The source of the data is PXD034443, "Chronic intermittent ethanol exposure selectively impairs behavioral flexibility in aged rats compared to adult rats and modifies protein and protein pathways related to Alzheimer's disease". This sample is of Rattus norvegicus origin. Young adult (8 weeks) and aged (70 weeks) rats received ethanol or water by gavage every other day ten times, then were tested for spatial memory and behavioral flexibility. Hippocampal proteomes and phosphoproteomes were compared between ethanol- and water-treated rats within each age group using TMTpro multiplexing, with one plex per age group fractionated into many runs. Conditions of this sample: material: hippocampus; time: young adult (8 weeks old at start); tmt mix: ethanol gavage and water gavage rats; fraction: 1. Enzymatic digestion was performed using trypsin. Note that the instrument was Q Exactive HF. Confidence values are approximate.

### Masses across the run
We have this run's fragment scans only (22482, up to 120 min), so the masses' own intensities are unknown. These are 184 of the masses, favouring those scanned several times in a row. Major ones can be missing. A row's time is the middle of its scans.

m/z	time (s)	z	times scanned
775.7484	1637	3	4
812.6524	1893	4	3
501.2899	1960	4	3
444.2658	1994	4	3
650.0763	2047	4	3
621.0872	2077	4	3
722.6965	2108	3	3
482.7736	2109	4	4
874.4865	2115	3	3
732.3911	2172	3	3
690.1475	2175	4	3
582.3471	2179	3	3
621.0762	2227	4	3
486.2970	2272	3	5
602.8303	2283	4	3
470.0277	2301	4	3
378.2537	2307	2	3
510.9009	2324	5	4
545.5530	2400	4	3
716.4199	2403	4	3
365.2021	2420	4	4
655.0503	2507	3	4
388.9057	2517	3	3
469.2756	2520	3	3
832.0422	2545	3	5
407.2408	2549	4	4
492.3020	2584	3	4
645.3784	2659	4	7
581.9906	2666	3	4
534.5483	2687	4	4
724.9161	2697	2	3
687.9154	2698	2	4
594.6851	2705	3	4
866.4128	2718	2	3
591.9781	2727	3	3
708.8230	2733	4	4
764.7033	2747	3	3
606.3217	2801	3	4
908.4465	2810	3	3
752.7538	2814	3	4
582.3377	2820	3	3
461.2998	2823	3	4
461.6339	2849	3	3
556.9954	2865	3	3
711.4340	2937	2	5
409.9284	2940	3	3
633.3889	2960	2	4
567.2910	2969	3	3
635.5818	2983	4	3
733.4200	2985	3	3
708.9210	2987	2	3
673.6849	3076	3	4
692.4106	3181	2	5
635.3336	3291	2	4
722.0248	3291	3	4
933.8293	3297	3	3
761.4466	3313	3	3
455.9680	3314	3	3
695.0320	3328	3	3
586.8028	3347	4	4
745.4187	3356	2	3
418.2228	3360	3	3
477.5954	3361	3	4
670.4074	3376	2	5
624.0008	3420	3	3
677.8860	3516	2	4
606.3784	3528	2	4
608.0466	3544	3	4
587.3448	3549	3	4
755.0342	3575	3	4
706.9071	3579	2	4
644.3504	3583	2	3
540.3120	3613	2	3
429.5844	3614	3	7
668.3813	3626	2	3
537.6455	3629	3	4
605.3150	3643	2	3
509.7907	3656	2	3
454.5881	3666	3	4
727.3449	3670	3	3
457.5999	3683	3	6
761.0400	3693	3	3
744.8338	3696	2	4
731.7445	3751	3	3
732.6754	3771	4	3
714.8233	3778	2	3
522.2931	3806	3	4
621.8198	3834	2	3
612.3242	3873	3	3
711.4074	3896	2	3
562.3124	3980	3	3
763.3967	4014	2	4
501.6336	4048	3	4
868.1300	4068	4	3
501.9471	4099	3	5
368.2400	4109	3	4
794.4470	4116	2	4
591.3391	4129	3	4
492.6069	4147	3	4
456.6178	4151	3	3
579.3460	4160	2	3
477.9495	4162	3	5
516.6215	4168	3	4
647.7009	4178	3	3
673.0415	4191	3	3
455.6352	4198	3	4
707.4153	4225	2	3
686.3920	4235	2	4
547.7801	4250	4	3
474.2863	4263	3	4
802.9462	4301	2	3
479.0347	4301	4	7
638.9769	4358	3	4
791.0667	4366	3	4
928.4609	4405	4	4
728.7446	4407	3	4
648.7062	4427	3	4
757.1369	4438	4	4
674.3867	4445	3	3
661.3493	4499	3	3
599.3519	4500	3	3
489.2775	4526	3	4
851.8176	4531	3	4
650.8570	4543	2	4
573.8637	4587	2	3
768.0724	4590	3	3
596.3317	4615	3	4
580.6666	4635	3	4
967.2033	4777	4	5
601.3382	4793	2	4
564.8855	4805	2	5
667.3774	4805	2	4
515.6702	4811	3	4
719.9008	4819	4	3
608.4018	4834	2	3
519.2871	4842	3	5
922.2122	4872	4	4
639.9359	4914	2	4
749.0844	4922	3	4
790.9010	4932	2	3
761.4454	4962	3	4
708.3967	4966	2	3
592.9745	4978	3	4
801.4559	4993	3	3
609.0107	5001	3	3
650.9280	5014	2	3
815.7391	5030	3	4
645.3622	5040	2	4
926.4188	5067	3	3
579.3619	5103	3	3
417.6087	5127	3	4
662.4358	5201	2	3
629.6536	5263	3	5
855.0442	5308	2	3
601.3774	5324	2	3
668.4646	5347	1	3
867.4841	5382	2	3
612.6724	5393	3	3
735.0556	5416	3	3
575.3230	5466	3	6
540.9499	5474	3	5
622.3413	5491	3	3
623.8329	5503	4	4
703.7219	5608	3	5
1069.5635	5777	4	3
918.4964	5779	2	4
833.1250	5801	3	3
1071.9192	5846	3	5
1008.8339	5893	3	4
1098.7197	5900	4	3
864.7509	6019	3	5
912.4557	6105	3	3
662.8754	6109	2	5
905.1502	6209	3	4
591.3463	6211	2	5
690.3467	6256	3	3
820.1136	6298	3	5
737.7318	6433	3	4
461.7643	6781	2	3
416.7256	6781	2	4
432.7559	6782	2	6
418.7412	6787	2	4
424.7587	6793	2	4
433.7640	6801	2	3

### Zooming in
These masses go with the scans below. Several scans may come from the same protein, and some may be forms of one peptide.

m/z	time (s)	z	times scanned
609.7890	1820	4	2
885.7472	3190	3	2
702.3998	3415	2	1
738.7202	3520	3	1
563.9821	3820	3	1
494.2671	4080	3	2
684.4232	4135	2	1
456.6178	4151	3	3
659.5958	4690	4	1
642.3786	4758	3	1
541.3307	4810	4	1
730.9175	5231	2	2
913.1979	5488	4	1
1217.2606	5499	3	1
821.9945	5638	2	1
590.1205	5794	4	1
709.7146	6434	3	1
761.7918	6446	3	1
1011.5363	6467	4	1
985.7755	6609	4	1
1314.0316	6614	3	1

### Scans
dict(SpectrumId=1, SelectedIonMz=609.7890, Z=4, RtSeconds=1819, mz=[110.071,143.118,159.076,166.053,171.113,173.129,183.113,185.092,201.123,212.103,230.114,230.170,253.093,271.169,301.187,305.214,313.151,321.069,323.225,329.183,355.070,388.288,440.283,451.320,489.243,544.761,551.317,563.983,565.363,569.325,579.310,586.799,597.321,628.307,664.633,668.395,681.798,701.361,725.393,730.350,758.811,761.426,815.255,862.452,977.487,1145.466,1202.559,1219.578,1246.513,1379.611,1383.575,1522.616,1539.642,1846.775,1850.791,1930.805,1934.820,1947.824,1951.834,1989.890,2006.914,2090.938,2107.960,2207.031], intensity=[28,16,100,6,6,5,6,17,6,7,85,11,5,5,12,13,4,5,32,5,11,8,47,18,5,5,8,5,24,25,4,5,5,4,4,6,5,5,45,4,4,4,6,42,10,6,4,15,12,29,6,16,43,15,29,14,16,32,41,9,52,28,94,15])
Call: (tmtpro)-TGAVTYC(cam)C(cam)NQDHC(cam)NK(tmtpro) [very strong, 99%]
Protein: TGF-beta receptor type-1 (Tgfbr1, P80204)
Matched peaks: [(110.071, "imm. H"), (305.214, "tag ion"), (329.183, "int GAVT"), (451.320, "y1"), (489.243, "y5^2"), (544.761, "y6-NH3^2"), (565.363, "y2"), (681.798, "y8-NH3^2"), (725.393, "y3"), (862.452, "y4"), (977.487, "y5"), (1202.559, "y7-NH3"), (1219.578, "y7"), (1379.611, "y8"), (1522.616, "y9-NH3"), (1539.642, "y9")]

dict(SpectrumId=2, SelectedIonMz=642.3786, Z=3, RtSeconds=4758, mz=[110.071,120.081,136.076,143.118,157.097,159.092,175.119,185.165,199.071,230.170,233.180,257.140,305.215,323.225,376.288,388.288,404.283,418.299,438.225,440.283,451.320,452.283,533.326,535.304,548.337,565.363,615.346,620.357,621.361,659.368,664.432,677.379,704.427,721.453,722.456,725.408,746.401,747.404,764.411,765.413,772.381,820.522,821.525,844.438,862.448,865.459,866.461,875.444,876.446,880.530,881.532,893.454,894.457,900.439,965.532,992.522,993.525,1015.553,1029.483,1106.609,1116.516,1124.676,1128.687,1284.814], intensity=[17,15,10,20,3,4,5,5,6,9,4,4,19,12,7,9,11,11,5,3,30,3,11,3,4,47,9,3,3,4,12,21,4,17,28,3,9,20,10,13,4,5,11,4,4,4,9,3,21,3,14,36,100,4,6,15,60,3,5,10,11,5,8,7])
Call: (tmtpro)-IDSGSEVIVGVNK(tmtpro) [very strong, 99%]
Protein: Methylmalonyl-CoA mutase, mitochondrial (Mmut, D3ZKG1)
Matched peaks: [(305.215, "tag ion"), (418.299, "b1"), (451.320, "y1"), (533.326, "b2"), (548.337, "y2-NH3"), (565.363, "y2"), (620.357, "b3"), (659.368, "b4-H2O"), (664.432, "y3"), (677.379, "b4"), (704.427, "y4-NH3"), (721.453, "y4"), (746.401, "b5-H2O"), (764.411, "b5"), (820.522, "y5"), (865.459, "a6"), (875.444, "b6-H2O"), (893.454, "b6"), (992.522, "b7")]

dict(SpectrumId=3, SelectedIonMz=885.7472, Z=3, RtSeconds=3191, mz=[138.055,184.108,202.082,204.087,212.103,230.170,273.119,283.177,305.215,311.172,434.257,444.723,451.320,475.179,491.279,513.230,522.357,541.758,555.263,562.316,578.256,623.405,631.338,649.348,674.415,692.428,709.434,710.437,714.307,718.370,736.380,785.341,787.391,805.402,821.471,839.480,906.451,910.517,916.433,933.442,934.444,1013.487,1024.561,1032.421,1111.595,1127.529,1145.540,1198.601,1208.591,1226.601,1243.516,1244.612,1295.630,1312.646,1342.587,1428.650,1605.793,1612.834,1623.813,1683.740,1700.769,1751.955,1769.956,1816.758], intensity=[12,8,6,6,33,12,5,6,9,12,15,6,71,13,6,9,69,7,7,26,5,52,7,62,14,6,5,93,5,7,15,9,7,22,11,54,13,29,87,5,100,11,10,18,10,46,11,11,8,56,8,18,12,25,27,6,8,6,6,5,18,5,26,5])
Call: (tmtpro)-EGASSS(ph)EPNVSDSNAESTAK(tmtpro) [strong, 95%]
Protein: Diacylglycerol kinase gamma (Dgkg, P49620)
Matched peaks: [(184.108, "int PN-CO"), (202.082, "int SN"), (212.103, "int PN"), (273.119, "int SNA"), (305.215, "tag ion"), (311.172, "int PNV"), (434.257, "b1"), (451.320, "y1"), (491.279, "b2"), (513.230, "int PNVSD"), (522.357, "y2"), (562.316, "b3"), (623.405, "y3"), (631.338, "b4-H2O"), (649.348, "b4"), (692.428, "y4-H2O"), (710.437, "y4"), (718.370, "b5-H2O"), (736.380, "b5"), (805.402, "b6-H3PO4"), (821.471, "y5-H2O"), (839.480, "y5"), (910.517, "y6"), (934.444, "b7-H3PO4"), (1024.561, "y7"), (1032.421, "b7"), (1111.595, "y8"), (1145.540, "b9-H3PO4"), (1243.516, "b9"), (1244.612, "b10-H3PO4"), (1295.630, "y10-H2O"), (1342.587, "b10"), (1605.793, "y13-H2O"), (1623.813, "y13"), (1816.758, "b15")]

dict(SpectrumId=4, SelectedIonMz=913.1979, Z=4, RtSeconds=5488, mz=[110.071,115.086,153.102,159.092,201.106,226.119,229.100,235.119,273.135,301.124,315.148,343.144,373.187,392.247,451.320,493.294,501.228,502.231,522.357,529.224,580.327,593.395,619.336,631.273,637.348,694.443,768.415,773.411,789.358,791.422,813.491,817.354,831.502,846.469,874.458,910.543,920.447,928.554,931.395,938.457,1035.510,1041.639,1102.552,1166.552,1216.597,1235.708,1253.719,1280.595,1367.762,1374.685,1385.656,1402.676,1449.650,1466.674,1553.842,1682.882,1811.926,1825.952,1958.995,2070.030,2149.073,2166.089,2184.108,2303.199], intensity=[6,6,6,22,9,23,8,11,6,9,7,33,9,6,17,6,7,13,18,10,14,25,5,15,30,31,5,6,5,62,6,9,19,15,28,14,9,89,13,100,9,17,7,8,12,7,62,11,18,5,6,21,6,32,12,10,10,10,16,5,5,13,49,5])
Call: (tmtpro)-STSGPGM(ox)PMNWPQFEEWNPDLPHTAAK(tmtpro) [very strong, 99%]
Protein: Protein kinase C and casein kinase substrate in neurons protein 1 (Pacsin1, Q9Z0W5)
Matched peaks: [(110.071, "imm. H"), (159.092, "imm. W"), (201.106, "int PM-CO"), (226.119, "int PQ"), (229.100, "int PM"), (235.119, "int PH"), (343.144, "int PMN"), (373.187, "int PQF"), (392.247, "b1"), (451.320, "y1"), (493.294, "b2"), (502.231, "int PQFE"), (522.357, "y2"), (529.224, "int PMNW"), (580.327, "b3"), (593.395, "y3"), (619.336, "b4-H2O"), (631.273, "int PQFEE"), (637.348, "b4"), (694.443, "y4"), (768.415, "y11-H2O^2"), (773.411, "b6-H2O"), (791.422, "b6"), (813.491, "y5-H2O"), (817.354, "int PQFEEW"), (831.502, "y5"), (874.458, "b7-CH4SO"), (910.543, "y6-H2O"), (920.447, "b7-H2O"), (928.554, "y6"), (938.457, "b7"), (1035.510, "b8"), (1041.639, "y7"), (1102.552, "b9-CH4SO"), (1166.552, "b9"), (1216.597, "b10-CH4SO"), (1235.708, "y9-H2O"), (1253.719, "y9"), (1280.595, "b10"), (1367.762, "y10"), (1402.676, "b11-CH4SO"), (1449.650, "b11-NH3"), (1466.674, "b11"), (1553.842, "y11"), (1682.882, "y12"), (1811.926, "y13"), (1958.995, "y14"), (2070.030, "y15-NH3"), (2166.089, "y16-H2O"), (2184.108, "y16")]

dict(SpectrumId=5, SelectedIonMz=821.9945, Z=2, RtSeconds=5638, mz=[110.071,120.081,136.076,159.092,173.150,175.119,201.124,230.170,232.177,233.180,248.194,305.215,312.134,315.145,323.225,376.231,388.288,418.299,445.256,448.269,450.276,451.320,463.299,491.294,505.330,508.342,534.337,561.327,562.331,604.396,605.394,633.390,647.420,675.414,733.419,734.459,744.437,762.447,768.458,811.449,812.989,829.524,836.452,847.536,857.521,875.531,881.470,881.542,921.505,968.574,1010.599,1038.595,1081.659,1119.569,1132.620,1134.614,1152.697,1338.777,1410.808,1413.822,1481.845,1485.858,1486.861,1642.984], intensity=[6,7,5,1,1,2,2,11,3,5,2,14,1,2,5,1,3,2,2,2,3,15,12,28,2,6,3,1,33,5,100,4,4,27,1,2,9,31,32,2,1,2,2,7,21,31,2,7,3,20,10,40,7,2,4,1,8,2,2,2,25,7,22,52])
Call: (tmtpro)-WAISLYPGK(tmtpro) [very strong, 99%]
Protein: Protein O-linked-mannose beta-1,4-N-acetylglucosaminyltransferase 2 (Pomgnt2, Q5NDF0)
Matched peaks: [(136.076, "imm. Y"), (159.092, "imm. W"), (201.124, "int IS"), (305.215, "tag ion"), (451.320, "y1"), (463.299, "a1"), (491.294, "b1"), (508.342, "y2"), (534.337, "a2"), (562.331, "b2"), (605.394, "y3"), (647.420, "a3"), (675.414, "b3"), (744.437, "b4-H2O"), (762.447, "b4"), (768.458, "y4"), (812.989, "prec-H2O^2"), (847.536, "a5"), (857.521, "b5-H2O"), (875.531, "b5"), (881.542, "y5"), (968.574, "y6"), (1010.599, "a6"), (1038.595, "b6"), (1081.659, "y7"), (1152.697, "y8"), (1642.984, "prec")]

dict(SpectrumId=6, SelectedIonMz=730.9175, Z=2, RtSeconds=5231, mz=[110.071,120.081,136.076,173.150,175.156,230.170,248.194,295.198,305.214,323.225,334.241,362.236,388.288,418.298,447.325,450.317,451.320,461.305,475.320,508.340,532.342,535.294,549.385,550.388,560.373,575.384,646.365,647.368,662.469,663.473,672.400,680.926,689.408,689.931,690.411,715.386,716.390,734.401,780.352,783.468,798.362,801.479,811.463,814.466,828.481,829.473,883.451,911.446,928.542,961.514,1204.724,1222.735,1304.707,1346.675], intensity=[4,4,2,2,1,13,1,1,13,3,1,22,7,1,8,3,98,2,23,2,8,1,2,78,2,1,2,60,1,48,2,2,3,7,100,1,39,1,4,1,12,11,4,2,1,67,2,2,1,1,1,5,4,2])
Call: (tmtpro)-GLGDC(triox)LVK(tmtpro) [strong, 90%]
Protein: ADP/ATP translocase 2 (Slc25a5, Q09073)
Matched peaks: [(305.214, "tag ion"), (334.241, "a1"), (362.236, "b1"), (447.325, "a2"), (451.320, "y1"), (475.320, "b2"), (532.342, "b3"), (550.388, "y2"), (647.368, "b4"), (663.473, "y3"), (780.352, "b5-H2O"), (798.362, "b5"), (814.466, "y4"), (883.451, "a6"), (911.446, "b6")]

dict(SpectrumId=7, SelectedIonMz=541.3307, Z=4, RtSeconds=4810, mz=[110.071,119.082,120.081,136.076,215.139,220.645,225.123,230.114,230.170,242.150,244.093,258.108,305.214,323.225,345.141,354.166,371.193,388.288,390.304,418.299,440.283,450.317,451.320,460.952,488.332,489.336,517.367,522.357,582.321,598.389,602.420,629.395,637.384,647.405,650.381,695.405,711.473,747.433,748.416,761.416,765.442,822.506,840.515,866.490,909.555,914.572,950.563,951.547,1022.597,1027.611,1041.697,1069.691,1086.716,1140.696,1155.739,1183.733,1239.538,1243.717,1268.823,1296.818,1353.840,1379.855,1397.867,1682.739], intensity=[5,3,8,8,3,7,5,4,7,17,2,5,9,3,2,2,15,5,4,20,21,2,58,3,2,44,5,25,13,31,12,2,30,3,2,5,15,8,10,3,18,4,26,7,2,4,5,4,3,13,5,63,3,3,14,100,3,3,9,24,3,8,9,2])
Call: no peptide assigned

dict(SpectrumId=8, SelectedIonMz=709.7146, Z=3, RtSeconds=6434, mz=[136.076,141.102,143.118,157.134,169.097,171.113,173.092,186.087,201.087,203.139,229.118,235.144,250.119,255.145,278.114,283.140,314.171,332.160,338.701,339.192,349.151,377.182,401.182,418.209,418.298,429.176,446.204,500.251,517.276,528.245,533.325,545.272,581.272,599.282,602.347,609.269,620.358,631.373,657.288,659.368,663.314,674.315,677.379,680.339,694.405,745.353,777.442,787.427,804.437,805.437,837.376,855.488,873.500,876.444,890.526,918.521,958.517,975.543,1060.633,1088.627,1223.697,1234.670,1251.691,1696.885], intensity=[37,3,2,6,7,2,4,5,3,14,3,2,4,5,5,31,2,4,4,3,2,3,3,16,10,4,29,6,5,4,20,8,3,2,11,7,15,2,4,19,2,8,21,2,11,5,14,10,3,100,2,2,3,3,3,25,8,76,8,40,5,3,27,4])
Call: (tmtpro)-LDSGQLGLYPANYVEAI [very strong, 99%]
Protein: Protein kinase C and casein kinase substrate in neurons protein 1 (Pacsin1, Q9Z0W5)
Matched peaks: [(136.076, "imm. Y"), (141.102, "int PA-CO"), (143.118, "int LG-CO"), (169.097, "int PA"), (171.113, "int LG"), (173.092, "int EA-CO"), (186.087, "int GQ"), (201.087, "int EA"), (203.139, "y2"), (229.118, "int VE"), (250.119, "int NY-CO"), (278.114, "int NY"), (283.140, "int PAN"), (314.171, "y3-H2O"), (332.160, "int YPA"), (349.151, "int ANY"), (377.182, "int NYV"), (418.298, "b1"), (446.204, "int YPAN"), (533.325, "b2"), (545.272, "int PANYV"), (602.347, "b3-H2O"), (620.358, "b3"), (659.368, "b4-H2O"), (674.315, "int PANYVE"), (677.379, "b4"), (777.442, "a5"), (787.427, "b5-H2O"), (805.437, "b5"), (876.444, "y8"), (890.526, "a6"), (918.521, "b6"), (958.517, "b7-NH3"), (975.543, "b7"), (1060.633, "a8"), (1088.627, "b8"), (1223.697, "a9"), (1234.670, "b9-NH3"), (1251.691, "b9"), (1696.885, "b13")]

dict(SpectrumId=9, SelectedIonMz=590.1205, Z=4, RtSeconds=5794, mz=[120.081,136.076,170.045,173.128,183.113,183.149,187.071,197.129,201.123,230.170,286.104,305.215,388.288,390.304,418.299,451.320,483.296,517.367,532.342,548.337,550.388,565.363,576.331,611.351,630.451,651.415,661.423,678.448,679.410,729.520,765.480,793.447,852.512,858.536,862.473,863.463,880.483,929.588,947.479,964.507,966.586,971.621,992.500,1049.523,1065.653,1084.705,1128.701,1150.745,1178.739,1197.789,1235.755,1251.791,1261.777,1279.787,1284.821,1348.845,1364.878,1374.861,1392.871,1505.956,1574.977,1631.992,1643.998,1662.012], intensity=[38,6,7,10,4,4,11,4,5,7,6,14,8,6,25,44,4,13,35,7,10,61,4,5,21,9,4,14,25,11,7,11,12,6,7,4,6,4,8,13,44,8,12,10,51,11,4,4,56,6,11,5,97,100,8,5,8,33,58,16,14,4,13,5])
Call: (tmtpro)-K(tmtpro)NDVLTLLSSINK(tmtpro) [very strong, 99%]
Protein: Spectrin alpha chain, erythrocytic 1 (Spta1, D4A678)
Matched peaks: [(173.128, "int LS-CO"), (183.113, "int LS-H2O"), (201.123, "int LS"), (305.215, "tag ion"), (451.320, "y1"), (548.337, "y2-NH3"), (565.363, "y2"), (661.423, "y3-NH3"), (678.448, "y3"), (765.480, "y4"), (852.512, "y5"), (966.586, "b3"), (1065.653, "b4"), (1150.745, "a5"), (1178.739, "b5"), (1251.791, "a6"), (1261.777, "b6-H2O"), (1279.787, "b6"), (1364.878, "a7"), (1374.861, "b7-H2O"), (1392.871, "b7"), (1505.956, "b8"), (1574.977, "b9-H2O"), (1662.012, "b10-H2O")]

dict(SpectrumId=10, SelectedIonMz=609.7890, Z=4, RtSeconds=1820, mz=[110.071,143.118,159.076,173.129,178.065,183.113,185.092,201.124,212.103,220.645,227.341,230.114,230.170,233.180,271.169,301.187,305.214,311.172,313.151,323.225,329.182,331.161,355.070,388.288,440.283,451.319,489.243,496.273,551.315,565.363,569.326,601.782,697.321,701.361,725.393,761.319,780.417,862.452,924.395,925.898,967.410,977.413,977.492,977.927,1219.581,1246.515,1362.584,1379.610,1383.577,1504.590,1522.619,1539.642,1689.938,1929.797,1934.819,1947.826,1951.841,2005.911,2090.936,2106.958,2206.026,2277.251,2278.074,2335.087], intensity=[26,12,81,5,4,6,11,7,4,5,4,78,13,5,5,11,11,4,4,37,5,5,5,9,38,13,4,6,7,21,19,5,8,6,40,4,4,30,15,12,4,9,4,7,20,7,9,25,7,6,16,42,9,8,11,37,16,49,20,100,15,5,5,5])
Same precursor as scan 1 and at about the same time. The peaks in common include scan 1's y1, y2, y3, y4, y5^2, y7, y8 and y9.
Call: (tmtpro)-TGAVTYC(cam)C(cam)NQDHC(cam)NK(tmtpro) [very strong, 99%]
Protein: TGF-beta receptor type-1 (Tgfbr1, P80204)
Matched peaks: [(110.071, "imm. H"), (305.214, "tag ion"), (329.182, "int GAVT"), (451.319, "y1"), (489.243, "y5^2"), (565.363, "y2"), (601.782, "y7-NH3^2"), (725.393, "y3"), (761.319, "y9-H2O^2"), (862.452, "y4"), (1219.581, "y7"), (1362.584, "y8-NH3"), (1379.610, "y8"), (1522.619, "y9-NH3"), (1539.642, "y9")]

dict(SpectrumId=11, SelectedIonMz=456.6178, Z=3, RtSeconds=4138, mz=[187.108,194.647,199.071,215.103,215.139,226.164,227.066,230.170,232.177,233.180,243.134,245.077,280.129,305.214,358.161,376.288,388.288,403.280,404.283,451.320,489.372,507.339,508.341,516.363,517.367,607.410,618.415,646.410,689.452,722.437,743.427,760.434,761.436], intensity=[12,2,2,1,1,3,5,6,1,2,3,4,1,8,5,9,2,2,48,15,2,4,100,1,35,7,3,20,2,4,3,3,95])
Call: (tmtpro)-VLEDVGK(tmtpro) [very strong, 99%]
Protein: Protein kinase C and casein kinase substrate in neurons protein 1 (Pacsin1, Q9Z0W5)
Matched peaks: [(187.108, "int DV-CO"), (215.103, "int DV"), (215.139, "int LE-CO"), (226.164, "y1^2"), (227.066, "int ED-H2O"), (243.134, "int LE"), (245.077, "int ED"), (305.214, "tag ion"), (358.161, "int LED"), (376.288, "a1"), (404.283, "b1"), (451.320, "y1"), (489.372, "a2"), (508.341, "y2"), (517.367, "b2"), (607.410, "y3"), (618.415, "a3"), (646.410, "b3"), (722.437, "y4"), (743.427, "b4-H2O"), (761.436, "b4")]

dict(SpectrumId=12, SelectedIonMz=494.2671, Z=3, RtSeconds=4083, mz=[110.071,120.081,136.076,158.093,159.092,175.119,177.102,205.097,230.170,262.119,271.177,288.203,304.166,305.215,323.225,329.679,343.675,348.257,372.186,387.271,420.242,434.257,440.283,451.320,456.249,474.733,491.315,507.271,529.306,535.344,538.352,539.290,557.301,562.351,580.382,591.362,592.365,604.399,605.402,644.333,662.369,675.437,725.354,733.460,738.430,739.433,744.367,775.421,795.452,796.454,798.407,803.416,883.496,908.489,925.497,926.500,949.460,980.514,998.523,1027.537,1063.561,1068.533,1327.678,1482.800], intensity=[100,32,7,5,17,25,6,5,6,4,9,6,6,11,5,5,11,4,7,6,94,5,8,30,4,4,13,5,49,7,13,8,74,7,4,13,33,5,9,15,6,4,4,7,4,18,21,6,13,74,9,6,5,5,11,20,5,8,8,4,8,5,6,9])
Call: (tmtpro)-DHEGFGFVLR [very strong, 99%]
Protein: SH3 and multiple ankyrin repeat domains protein 3 (Shank3, Q9JLU4)
Matched peaks: [(110.071, "imm. H"), (120.081, "imm. F"), (158.093, "y1-NH3"), (175.119, "y1"), (177.102, "int GF-CO"), (205.097, "int GF"), (262.119, "int GFG"), (271.177, "y2-NH3"), (288.203, "y2"), (304.166, "int GFV"), (305.215, "tag ion"), (343.675, "b3^2"), (372.186, "b4^2"), (387.271, "y3"), (420.242, "b1"), (529.306, "a2"), (539.290, "b2-H2O"), (557.301, "b2"), (591.362, "y5"), (725.354, "b4-H2O"), (738.430, "y6"), (795.452, "y7")]

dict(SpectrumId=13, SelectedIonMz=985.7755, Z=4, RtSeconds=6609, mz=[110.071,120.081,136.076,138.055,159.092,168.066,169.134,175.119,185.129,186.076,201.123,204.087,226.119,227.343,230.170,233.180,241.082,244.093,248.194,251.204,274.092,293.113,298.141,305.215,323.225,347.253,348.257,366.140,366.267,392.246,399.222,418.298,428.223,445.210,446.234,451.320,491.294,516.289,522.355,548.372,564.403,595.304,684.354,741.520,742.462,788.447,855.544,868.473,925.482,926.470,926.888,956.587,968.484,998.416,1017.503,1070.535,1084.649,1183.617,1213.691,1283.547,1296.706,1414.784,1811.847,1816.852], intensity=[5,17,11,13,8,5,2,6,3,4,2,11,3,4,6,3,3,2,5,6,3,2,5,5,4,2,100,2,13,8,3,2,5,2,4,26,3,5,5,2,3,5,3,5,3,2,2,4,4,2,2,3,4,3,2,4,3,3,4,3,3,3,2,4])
Call: (tmtpro)-LLPLWEAQFGDFFNGAQIIFDTFISGGEAK(tmtpro) [weak, 60%]; else other [weak, 40%]
Protein: 2-oxoadipate dehydrogenase complex component E1 (Dhtkd1, Q4KLP0), if the peptide is right
Matched peaks: [(120.081, "imm. F"), (159.092, "imm. W"), (305.215, "tag ion"), (418.298, "b1"), (451.320, "y1"), (522.355, "y2"), (741.520, "b4"), (1183.617, "y19^2")]

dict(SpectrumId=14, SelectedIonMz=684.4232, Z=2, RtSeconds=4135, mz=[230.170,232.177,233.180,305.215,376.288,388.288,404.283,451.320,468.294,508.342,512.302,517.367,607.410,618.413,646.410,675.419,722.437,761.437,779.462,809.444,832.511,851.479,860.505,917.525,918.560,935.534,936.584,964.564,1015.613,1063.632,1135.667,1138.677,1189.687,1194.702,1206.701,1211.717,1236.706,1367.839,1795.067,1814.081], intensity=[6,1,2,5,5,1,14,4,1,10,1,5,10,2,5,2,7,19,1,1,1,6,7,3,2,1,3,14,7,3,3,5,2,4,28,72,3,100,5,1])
Same neutral mass as scan 11, in a different charge state and at about the same time. The peaks in common include that scan's b1, b2, b3, b4, y1, y2, y3 and y4.
Call: (tmtpro)-VLEDVGK(tmtpro) [very strong, 99%]
Protein: Protein kinase C and casein kinase substrate in neurons protein 1 (Pacsin1, Q9Z0W5)
Matched peaks: [(305.215, "tag ion"), (376.288, "a1"), (404.283, "b1"), (451.320, "y1"), (508.342, "y2"), (517.367, "b2"), (607.410, "y3"), (618.413, "a3"), (646.410, "b3"), (675.419, "prec-H2O^2"), (722.437, "y4"), (761.437, "b4"), (832.511, "a5"), (851.479, "y5"), (860.505, "b5"), (917.525, "b6"), (964.564, "y6"), (1367.839, "prec")]

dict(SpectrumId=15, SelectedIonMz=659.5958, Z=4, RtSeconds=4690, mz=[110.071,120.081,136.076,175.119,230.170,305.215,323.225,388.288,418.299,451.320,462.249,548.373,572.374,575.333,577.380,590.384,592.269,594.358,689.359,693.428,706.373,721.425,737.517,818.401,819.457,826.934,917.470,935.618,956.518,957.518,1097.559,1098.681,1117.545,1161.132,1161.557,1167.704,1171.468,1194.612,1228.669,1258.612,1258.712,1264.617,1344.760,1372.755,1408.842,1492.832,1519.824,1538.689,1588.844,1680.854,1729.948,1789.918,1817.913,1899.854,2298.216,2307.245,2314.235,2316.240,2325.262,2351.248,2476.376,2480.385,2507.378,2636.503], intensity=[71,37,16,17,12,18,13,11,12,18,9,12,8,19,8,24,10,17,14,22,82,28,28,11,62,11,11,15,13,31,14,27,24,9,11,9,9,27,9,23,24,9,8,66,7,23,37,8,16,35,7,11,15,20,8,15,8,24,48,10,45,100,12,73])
Call: (tmtpro)-K(tmtpro)PTYC(cam)NFC(cam)HIMLMGVR [very strong, 99%]
Protein: Diacylglycerol kinase gamma (Dgkg, P49620)
Matched peaks: [(110.071, "imm. H"), (120.081, "imm. F"), (136.076, "imm. Y"), (175.119, "y1"), (305.215, "tag ion"), (462.249, "y4"), (575.333, "y5"), (706.373, "y6"), (737.517, "b1"), (819.457, "y7"), (935.618, "b3"), (956.518, "y8"), (1098.681, "b4"), (1258.712, "b5"), (1344.760, "a6"), (1372.755, "b6"), (1519.824, "b7")]

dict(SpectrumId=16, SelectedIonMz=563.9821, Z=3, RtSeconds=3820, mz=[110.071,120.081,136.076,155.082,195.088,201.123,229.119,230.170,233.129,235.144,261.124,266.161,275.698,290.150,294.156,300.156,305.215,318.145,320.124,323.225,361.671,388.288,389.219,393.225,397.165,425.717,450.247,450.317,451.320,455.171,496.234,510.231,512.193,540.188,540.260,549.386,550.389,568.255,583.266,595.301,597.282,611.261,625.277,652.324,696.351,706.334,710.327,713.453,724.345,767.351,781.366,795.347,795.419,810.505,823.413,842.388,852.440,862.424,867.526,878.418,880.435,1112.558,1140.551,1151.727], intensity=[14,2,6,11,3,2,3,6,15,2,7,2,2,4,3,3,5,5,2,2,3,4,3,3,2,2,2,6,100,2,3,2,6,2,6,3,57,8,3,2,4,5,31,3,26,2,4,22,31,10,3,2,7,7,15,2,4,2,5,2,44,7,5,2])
Call: IDAMHGVVGPYVK(tmtpro) [very strong, 99%]
Protein: Phosphoglucomutase-1 (Pgm1, P38652)
Matched peaks: [(110.071, "imm. H"), (136.076, "imm. Y"), (155.082, "int GP"), (195.088, "int HG"), (201.123, "a2"), (229.119, "b2"), (233.129, "int PY-CO"), (261.124, "int PY"), (275.698, "y2^2"), (294.156, "int HGV"), (300.156, "b3"), (305.215, "tag ion"), (318.145, "int GPY"), (393.225, "int HGVV"), (397.165, "int AMHG"), (451.320, "y1"), (455.171, "int DAMH"), (540.260, "a5"), (550.389, "y2"), (568.255, "b5"), (597.282, "a6"), (625.277, "b6"), (696.351, "a7"), (706.334, "b7-H2O"), (713.453, "y3"), (724.345, "b7"), (795.419, "a8"), (810.505, "y4"), (823.413, "b8"), (852.440, "a9"), (862.424, "b9-H2O"), (867.526, "y5"), (880.435, "b9"), (1112.558, "a11"), (1140.551, "b11")]

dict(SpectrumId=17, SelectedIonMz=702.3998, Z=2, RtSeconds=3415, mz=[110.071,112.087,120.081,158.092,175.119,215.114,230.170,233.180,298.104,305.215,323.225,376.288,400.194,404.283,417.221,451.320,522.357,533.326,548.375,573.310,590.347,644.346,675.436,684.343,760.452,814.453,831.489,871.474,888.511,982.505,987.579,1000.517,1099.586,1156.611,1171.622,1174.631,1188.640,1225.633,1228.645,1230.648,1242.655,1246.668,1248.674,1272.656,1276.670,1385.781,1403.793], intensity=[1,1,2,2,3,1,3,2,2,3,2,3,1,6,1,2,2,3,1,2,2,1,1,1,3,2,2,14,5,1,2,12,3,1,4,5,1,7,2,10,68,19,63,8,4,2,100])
Call: (tmtpro)-VEGLGAGVGGAGR [very strong, 99%]
Protein: SH3 and multiple ankyrin repeat domains protein 3 (Shank3, Q9JLU4)
Matched peaks: [(112.087, "imm. R-NH3"), (158.092, "y1-NH3"), (175.119, "y1"), (215.114, "y2-NH3"), (305.215, "tag ion"), (376.288, "a1"), (400.194, "y5-NH3"), (404.283, "b1"), (417.221, "y5"), (533.326, "b2"), (573.310, "y7"), (590.347, "b3"), (644.346, "y8"), (684.343, "y9-NH3"), (760.452, "b5"), (814.453, "y10"), (831.489, "b6"), (871.474, "y11"), (888.511, "b7"), (982.505, "y12-H2O"), (987.579, "b8"), (1000.517, "y12"), (1403.793, "prec")]

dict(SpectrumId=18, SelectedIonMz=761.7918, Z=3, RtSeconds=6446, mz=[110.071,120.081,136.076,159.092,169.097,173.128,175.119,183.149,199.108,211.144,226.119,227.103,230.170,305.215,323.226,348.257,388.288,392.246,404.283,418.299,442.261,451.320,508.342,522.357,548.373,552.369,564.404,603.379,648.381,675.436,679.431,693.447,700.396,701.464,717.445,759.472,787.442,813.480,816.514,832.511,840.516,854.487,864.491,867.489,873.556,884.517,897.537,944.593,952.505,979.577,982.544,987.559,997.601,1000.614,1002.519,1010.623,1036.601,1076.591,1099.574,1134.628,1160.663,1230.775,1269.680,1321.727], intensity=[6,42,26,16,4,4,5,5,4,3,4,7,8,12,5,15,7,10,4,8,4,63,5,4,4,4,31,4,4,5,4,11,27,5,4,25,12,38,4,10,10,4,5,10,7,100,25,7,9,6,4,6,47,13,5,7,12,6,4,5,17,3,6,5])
Call: (tmtpro)-SPPNLALYLLGFELK(tmtpro) [very strong, 99%]
Protein: Nucleoporin 205 (Nup205, A0A8I5ZJ67)
Matched peaks: [(120.081, "imm. F"), (136.076, "imm. Y"), (305.215, "tag ion"), (392.246, "b1"), (451.320, "y1"), (564.404, "y2"), (675.436, "y3-H2O"), (693.447, "y3"), (700.396, "b4"), (813.480, "b5"), (840.516, "y4"), (867.489, "b6-NH3"), (884.517, "b6"), (897.537, "y5"), (997.601, "b7"), (1010.623, "y6"), (1160.663, "b8")]

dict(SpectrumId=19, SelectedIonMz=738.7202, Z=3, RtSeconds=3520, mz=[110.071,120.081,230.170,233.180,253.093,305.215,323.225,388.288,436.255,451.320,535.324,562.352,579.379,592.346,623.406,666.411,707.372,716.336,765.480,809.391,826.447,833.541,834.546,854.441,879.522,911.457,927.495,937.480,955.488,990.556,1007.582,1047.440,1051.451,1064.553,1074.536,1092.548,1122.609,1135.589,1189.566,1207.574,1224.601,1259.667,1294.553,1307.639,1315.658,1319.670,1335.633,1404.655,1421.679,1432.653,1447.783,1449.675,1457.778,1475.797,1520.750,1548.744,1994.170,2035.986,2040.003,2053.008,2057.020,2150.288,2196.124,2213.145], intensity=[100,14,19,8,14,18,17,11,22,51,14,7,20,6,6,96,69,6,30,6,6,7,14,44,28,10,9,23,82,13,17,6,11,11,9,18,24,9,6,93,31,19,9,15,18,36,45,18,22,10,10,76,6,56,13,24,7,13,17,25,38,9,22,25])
Call: (tmtpro)-MVGDFTHDQNVSQK(tmtpro) [very strong, 99%]
Protein: Nucleoporin 205 (Nup205, A0A8I5ZJ67)
Matched peaks: [(110.071, "imm. H"), (120.081, "imm. F"), (253.093, "int HD"), (305.215, "tag ion"), (436.255, "b1"), (451.320, "y1"), (535.324, "b2"), (562.352, "y2-NH3"), (579.379, "y2"), (592.346, "b3"), (666.411, "y3"), (707.372, "b4"), (716.336, "b10-H2O^2"), (765.480, "y4"), (809.391, "b12-H2O^2"), (826.447, "a5"), (854.441, "b5"), (879.522, "y5"), (927.495, "a6"), (937.480, "b6-H2O"), (955.488, "b6"), (990.556, "y6-NH3"), (1007.582, "y6"), (1064.553, "a7"), (1074.536, "b7-H2O"), (1092.548, "b7"), (1122.609, "y7"), (1189.566, "b8-H2O"), (1207.574, "b8"), (1259.667, "y8"), (1307.639, "a9"), (1335.633, "b9"), (1421.679, "a10"), (1432.653, "b10-NH3"), (1449.675, "b10"), (1520.750, "a11"), (1548.744, "b11")]

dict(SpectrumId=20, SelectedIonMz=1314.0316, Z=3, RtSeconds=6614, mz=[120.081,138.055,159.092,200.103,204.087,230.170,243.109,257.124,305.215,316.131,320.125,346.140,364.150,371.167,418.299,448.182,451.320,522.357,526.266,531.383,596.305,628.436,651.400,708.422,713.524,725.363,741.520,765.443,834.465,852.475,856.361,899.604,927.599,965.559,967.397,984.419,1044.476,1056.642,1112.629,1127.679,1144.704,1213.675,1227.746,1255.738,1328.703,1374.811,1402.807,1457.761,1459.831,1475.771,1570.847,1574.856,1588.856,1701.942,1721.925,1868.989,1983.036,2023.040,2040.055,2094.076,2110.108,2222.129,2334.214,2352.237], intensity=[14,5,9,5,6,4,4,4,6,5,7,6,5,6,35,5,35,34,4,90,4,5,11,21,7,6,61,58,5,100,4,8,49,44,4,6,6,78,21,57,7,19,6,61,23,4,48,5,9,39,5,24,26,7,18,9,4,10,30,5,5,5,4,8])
Call: (tmtpro)-LLPLWEAQFGDFFNGAQIIFDTFISGGEAK(tmtpro) [very strong, 99%]
Protein: 2-oxoadipate dehydrogenase complex component E1 (Dhtkd1, Q4KLP0)
Matched peaks: [(120.081, "imm. F"), (159.092, "imm. W"), (200.103, "int AQ"), (243.109, "int NGA"), (257.124, "int GAQ"), (305.215, "tag ion"), (316.131, "int WE"), (320.125, "int FGD"), (346.140, "int FDT-H2O"), (364.150, "int FDT"), (371.167, "int NGAQ"), (418.299, "b1"), (448.182, "int QFGD"), (451.320, "y1"), (522.357, "y2"), (526.266, "int PLWE"), (531.383, "b2"), (628.436, "b3"), (651.400, "y3"), (708.422, "y4"), (713.524, "a4"), (725.363, "int PLWEAQ"), (741.520, "b4"), (765.443, "y5"), (834.465, "y6-H2O"), (852.475, "y6"), (899.604, "a5"), (927.599, "b5"), (965.559, "y7"), (1056.642, "b6"), (1112.629, "y8"), (1127.679, "b7"), (1213.675, "y9"), (1227.746, "a8"), (1255.738, "b8"), (1328.703, "y10"), (1374.811, "a9"), (1402.807, "b9"), (1457.761, "y11-H2O"), (1459.831, "b10"), (1475.771, "y11"), (1570.847, "y12-H2O"), (1574.856, "b11"), (1588.856, "y12"), (1701.942, "y13"), (1721.925, "b12"), (1868.989, "b13"), (1983.036, "b14"), (2023.040, "b15-NH3"), (2040.055, "b15"), (2094.076, "b16-NH3"), (2222.129, "b17-NH3"), (2334.214, "b18-H2O"), (2352.237, "b18")]

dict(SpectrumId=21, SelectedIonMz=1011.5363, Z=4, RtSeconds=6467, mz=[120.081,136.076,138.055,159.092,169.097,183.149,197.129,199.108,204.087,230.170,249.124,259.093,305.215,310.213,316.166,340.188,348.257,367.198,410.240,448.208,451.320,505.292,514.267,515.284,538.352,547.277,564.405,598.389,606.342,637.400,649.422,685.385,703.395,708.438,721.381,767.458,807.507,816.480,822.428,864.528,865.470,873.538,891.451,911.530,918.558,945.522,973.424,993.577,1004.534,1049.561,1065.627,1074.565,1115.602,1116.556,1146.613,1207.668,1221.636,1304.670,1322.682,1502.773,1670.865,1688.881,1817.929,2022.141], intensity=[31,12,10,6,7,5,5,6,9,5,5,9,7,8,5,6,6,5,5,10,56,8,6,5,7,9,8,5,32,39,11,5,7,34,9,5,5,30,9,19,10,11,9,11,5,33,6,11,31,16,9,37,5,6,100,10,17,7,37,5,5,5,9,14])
Call: (tmtpro)-AETPIEEFTPTPAFPALQYLESVDVEGVAWK(tmtpro) [very strong, 99%]
Protein: SH3 and multiple ankyrin repeat domains protein 3 (Shank3, Q9JLU4)
Matched peaks: [(120.081, "imm. F"), (136.076, "imm. Y"), (159.092, "imm. W"), (169.097, "int PA"), (199.108, "int TP"), (249.124, "int FT"), (259.093, "int EE"), (305.215, "tag ion"), (316.166, "int PAF"), (340.188, "int PIE"), (348.257, "a1"), (367.198, "int PTPA"), (410.240, "int PALQ"), (451.320, "y1"), (505.292, "b2"), (514.267, "int PTPAF"), (606.342, "b3"), (637.400, "y2"), (685.385, "b4-H2O"), (703.395, "b4"), (708.438, "y3"), (807.507, "y4"), (816.480, "b5"), (864.528, "y5"), (945.522, "b6"), (993.577, "y6"), (1074.565, "b7"), (1207.668, "y8"), (1221.636, "b8"), (1304.670, "b9-H2O"), (1322.682, "b9"), (1502.773, "b11-H2O"), (1670.865, "y27^2"), (1688.881, "b13"), (1817.929, "b14-H2O")]

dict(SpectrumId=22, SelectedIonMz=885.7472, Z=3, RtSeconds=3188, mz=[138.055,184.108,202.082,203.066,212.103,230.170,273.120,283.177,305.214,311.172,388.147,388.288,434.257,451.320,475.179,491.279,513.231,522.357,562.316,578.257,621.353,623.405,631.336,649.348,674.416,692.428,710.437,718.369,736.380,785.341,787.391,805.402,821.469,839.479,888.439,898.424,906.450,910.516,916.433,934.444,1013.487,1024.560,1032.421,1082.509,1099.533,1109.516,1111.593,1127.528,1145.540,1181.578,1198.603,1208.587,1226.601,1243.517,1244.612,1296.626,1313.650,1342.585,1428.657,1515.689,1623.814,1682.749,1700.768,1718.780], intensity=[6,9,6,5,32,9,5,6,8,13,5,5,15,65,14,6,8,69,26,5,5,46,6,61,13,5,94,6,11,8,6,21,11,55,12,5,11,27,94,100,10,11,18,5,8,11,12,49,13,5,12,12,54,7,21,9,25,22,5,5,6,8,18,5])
Same precursor as scan 3 and at about the same time. Shared peaks include that scan's y2, y3, y4, y5, y6, y7, y8 and y13.
Call: (tmtpro)-EGASSS(ph)EPNVSDSNAESTAK(tmtpro) [strong, 95%]; else (tmtpro)-EGASS(ph)SEPNVSDSNAESTAK(tmtpro) [very weak, 5%]
The doubt is over which residue is modified.
Protein: Diacylglycerol kinase gamma (Dgkg, P49620)
Matched peaks (first sequence): [(184.108, "int PN-CO"), (202.082, "int SN"), (203.066, "int SD"), (212.103, "int PN"), (273.120, "int SNA"), (305.214, "tag ion"), (311.172, "int PNV"), (388.147, "int DSNA"), (434.257, "b1"), (451.320, "y1"), (491.279, "b2"), (513.231, "int PNVSD"), (522.357, "y2"), (562.316, "b3"), (621.353, "a4"), (623.405, "y3"), (631.336, "b4-H2O"), (649.348, "b4"), (692.428, "y4-H2O"), (710.437, "y4"), (718.369, "b5-H2O"), (736.380, "b5"), (805.402, "b6-H3PO4"), (821.469, "y5-H2O"), (839.479, "y5"), (910.516, "y6"), (934.444, "b7-H3PO4"), (1024.560, "y7"), (1032.421, "b7"), (1111.593, "y8"), (1145.540, "b9-H3PO4"), (1243.517, "b9"), (1244.612, "b10-H3PO4"), (1296.626, "y10-NH3"), (1313.650, "y10"), (1342.585, "b10"), (1623.814, "y13"), (1718.780, "b15-H3PO4")]

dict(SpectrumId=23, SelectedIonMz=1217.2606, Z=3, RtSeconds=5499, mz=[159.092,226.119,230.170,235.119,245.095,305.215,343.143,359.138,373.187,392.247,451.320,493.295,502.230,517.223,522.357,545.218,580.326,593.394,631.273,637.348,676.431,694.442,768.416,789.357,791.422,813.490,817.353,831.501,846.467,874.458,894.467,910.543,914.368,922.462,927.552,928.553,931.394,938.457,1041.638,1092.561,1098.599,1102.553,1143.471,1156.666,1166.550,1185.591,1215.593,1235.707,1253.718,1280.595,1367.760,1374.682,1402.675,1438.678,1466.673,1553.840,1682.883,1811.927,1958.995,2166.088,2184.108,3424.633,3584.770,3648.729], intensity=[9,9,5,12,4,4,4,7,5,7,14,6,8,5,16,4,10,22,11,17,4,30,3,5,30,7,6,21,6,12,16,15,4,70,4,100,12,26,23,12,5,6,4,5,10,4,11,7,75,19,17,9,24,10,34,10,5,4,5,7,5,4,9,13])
Same neutral mass as scan 4, at another charge and at about the same time. A modification may sit on another residue here, which would move the fragments between the two sites. Shared peaks include that scan's y7, y9, y10, y11, y12, y13, y14 and y16.
Call: (tmtpro)-STSGPGMPM(ox)NWPQFEEWNPDLPHTAAK(tmtpro) [weak, 60%]; else (tmtpro)-STSGPGM(ox)PMNWPQFEEWNPDLPHTAAK(tmtpro) [very weak, 35%]
The doubt is over which residue is modified.
Protein: Protein kinase C and casein kinase substrate in neurons protein 1 (Pacsin1, Q9Z0W5)
Matched peaks (first sequence): [(159.092, "imm. W"), (226.119, "int PQ"), (235.119, "int PH"), (245.095, "int PM(ox)"), (305.215, "tag ion"), (343.143, "int GPGM"), (359.138, "int PM(ox)N"), (373.187, "int PQF"), (392.247, "b1"), (451.320, "y1"), (493.295, "b2"), (502.230, "int PQFE"), (522.357, "y2"), (545.218, "int PM(ox)NW"), (580.326, "b3"), (593.394, "y3"), (631.273, "int PQFEE"), (637.348, "b4"), (676.431, "y4-H2O"), (694.442, "y4"), (768.416, "y11-H2O^2"), (791.422, "b6"), (813.490, "y5-H2O"), (817.353, "int PQFEEW"), (831.501, "y5"), (894.467, "a7"), (910.543, "y6-H2O"), (922.462, "b7"), (928.553, "y6"), (1041.638, "y7"), (1092.561, "y16^2"), (1102.553, "b9-CH4SO"), (1156.666, "y8"), (1166.550, "b9"), (1185.591, "y17^2"), (1235.707, "y9-H2O"), (1253.718, "y9"), (1280.595, "b10"), (1367.760, "y10"), (1402.675, "b11-CH4SO"), (1438.678, "a11"), (1466.673, "b11"), (1553.840, "y11"), (1682.883, "y12"), (1811.927, "y13"), (1958.995, "y14"), (2166.088, "y16-H2O"), (2184.108, "y16")]

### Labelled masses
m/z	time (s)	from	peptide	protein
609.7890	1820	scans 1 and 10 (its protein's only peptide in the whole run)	(tmtpro)-TGAVTYC(cam)C(cam)NQDHC(cam)NK(tmtpro)	Tgfbr1 (rests on one peptide)
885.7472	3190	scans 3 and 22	(tmtpro)-EGASSS(ph)EPNVSDSNAESTAK(tmtpro)	Dgkg
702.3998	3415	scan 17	(tmtpro)-VEGLGAGVGGAGR	Shank3
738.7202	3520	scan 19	(tmtpro)-MVGDFTHDQNVSQK(tmtpro)	Nup205
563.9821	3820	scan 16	IDAMHGVVGPYVK(tmtpro)	Pgm1
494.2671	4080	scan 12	(tmtpro)-DHEGFGFVLR	Shank3
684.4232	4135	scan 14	(tmtpro)-VLEDVGK(tmtpro)	Pacsin1
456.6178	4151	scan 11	(tmtpro)-VLEDVGK(tmtpro)	Pacsin1
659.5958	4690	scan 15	(tmtpro)-K(tmtpro)PTYC(cam)NFC(cam)HIMLMGVR	Dgkg
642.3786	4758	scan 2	(tmtpro)-IDSGSEVIVGVNK(tmtpro)	Mmut
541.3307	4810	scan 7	unassigned	-
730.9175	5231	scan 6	(tmtpro)-GLGDC(triox)LVK(tmtpro)	Slc25a5
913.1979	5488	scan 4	(tmtpro)-STSGPGM(ox)PMNWPQFEEWNPDLPHTAAK(tmtpro)	Pacsin1
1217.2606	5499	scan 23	(tmtpro)-STSGPGMPM(ox)NWPQFEEWNPDLPHTAAK(tmtpro) (site uncertain)	Pacsin1
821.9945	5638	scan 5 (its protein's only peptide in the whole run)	(tmtpro)-WAISLYPGK(tmtpro)	Pomgnt2 (rests on one peptide)
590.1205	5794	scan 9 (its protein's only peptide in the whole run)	(tmtpro)-K(tmtpro)NDVLTLLSSINK(tmtpro)	Spta1 (rests on one peptide)
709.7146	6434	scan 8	(tmtpro)-LDSGQLGLYPANYVEAI	Pacsin1
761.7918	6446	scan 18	(tmtpro)-SPPNLALYLLGFELK(tmtpro)	Nup205
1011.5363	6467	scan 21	(tmtpro)-AETPIEEFTPTPAFPALQYLESVDVEGVAWK(tmtpro)	Shank3
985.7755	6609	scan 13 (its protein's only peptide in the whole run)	(tmtpro)-LLPLWEAQFGDFFNGAQIIFDTFISGGEAK(tmtpro) (uncertain)	Dhtkd1, if the peptide is right (rests on one peptide)
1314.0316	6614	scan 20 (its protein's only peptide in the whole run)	(tmtpro)-LLPLWEAQFGDFFNGAQIIFDTFISGGEAK(tmtpro)	Dhtkd1 (rests on one peptide)

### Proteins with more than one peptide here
- Scans 3, 15 and 22: 2 peptides of Diacylglycerol kinase gamma (Dgkg, P49620). These scans cover residues 93-112 and 278-293 of its 788 residues.
- Scans 4, 8, 11, 14 and 23: 3 peptides of Protein kinase C and casein kinase substrate in neurons protein 1 (Pacsin1, Q9Z0W5). These scans cover residues 209-215, 286-312 and 425-441 of its 441 residues.
- Scans 12, 17 and 21: 3 peptides of SH3 and multiple ankyrin repeat domains protein 3 (Shank3, Q9JLU4). These scans cover residues 577-586, 590-620 and 1597-1609 of its 1740 residues.
- Scans 18 and 19: 2 peptides of Nucleoporin 205 (Nup205, A0A8I5ZJ67). These scans cover residues 974-987 and 1039-1053 of its 2049 residues.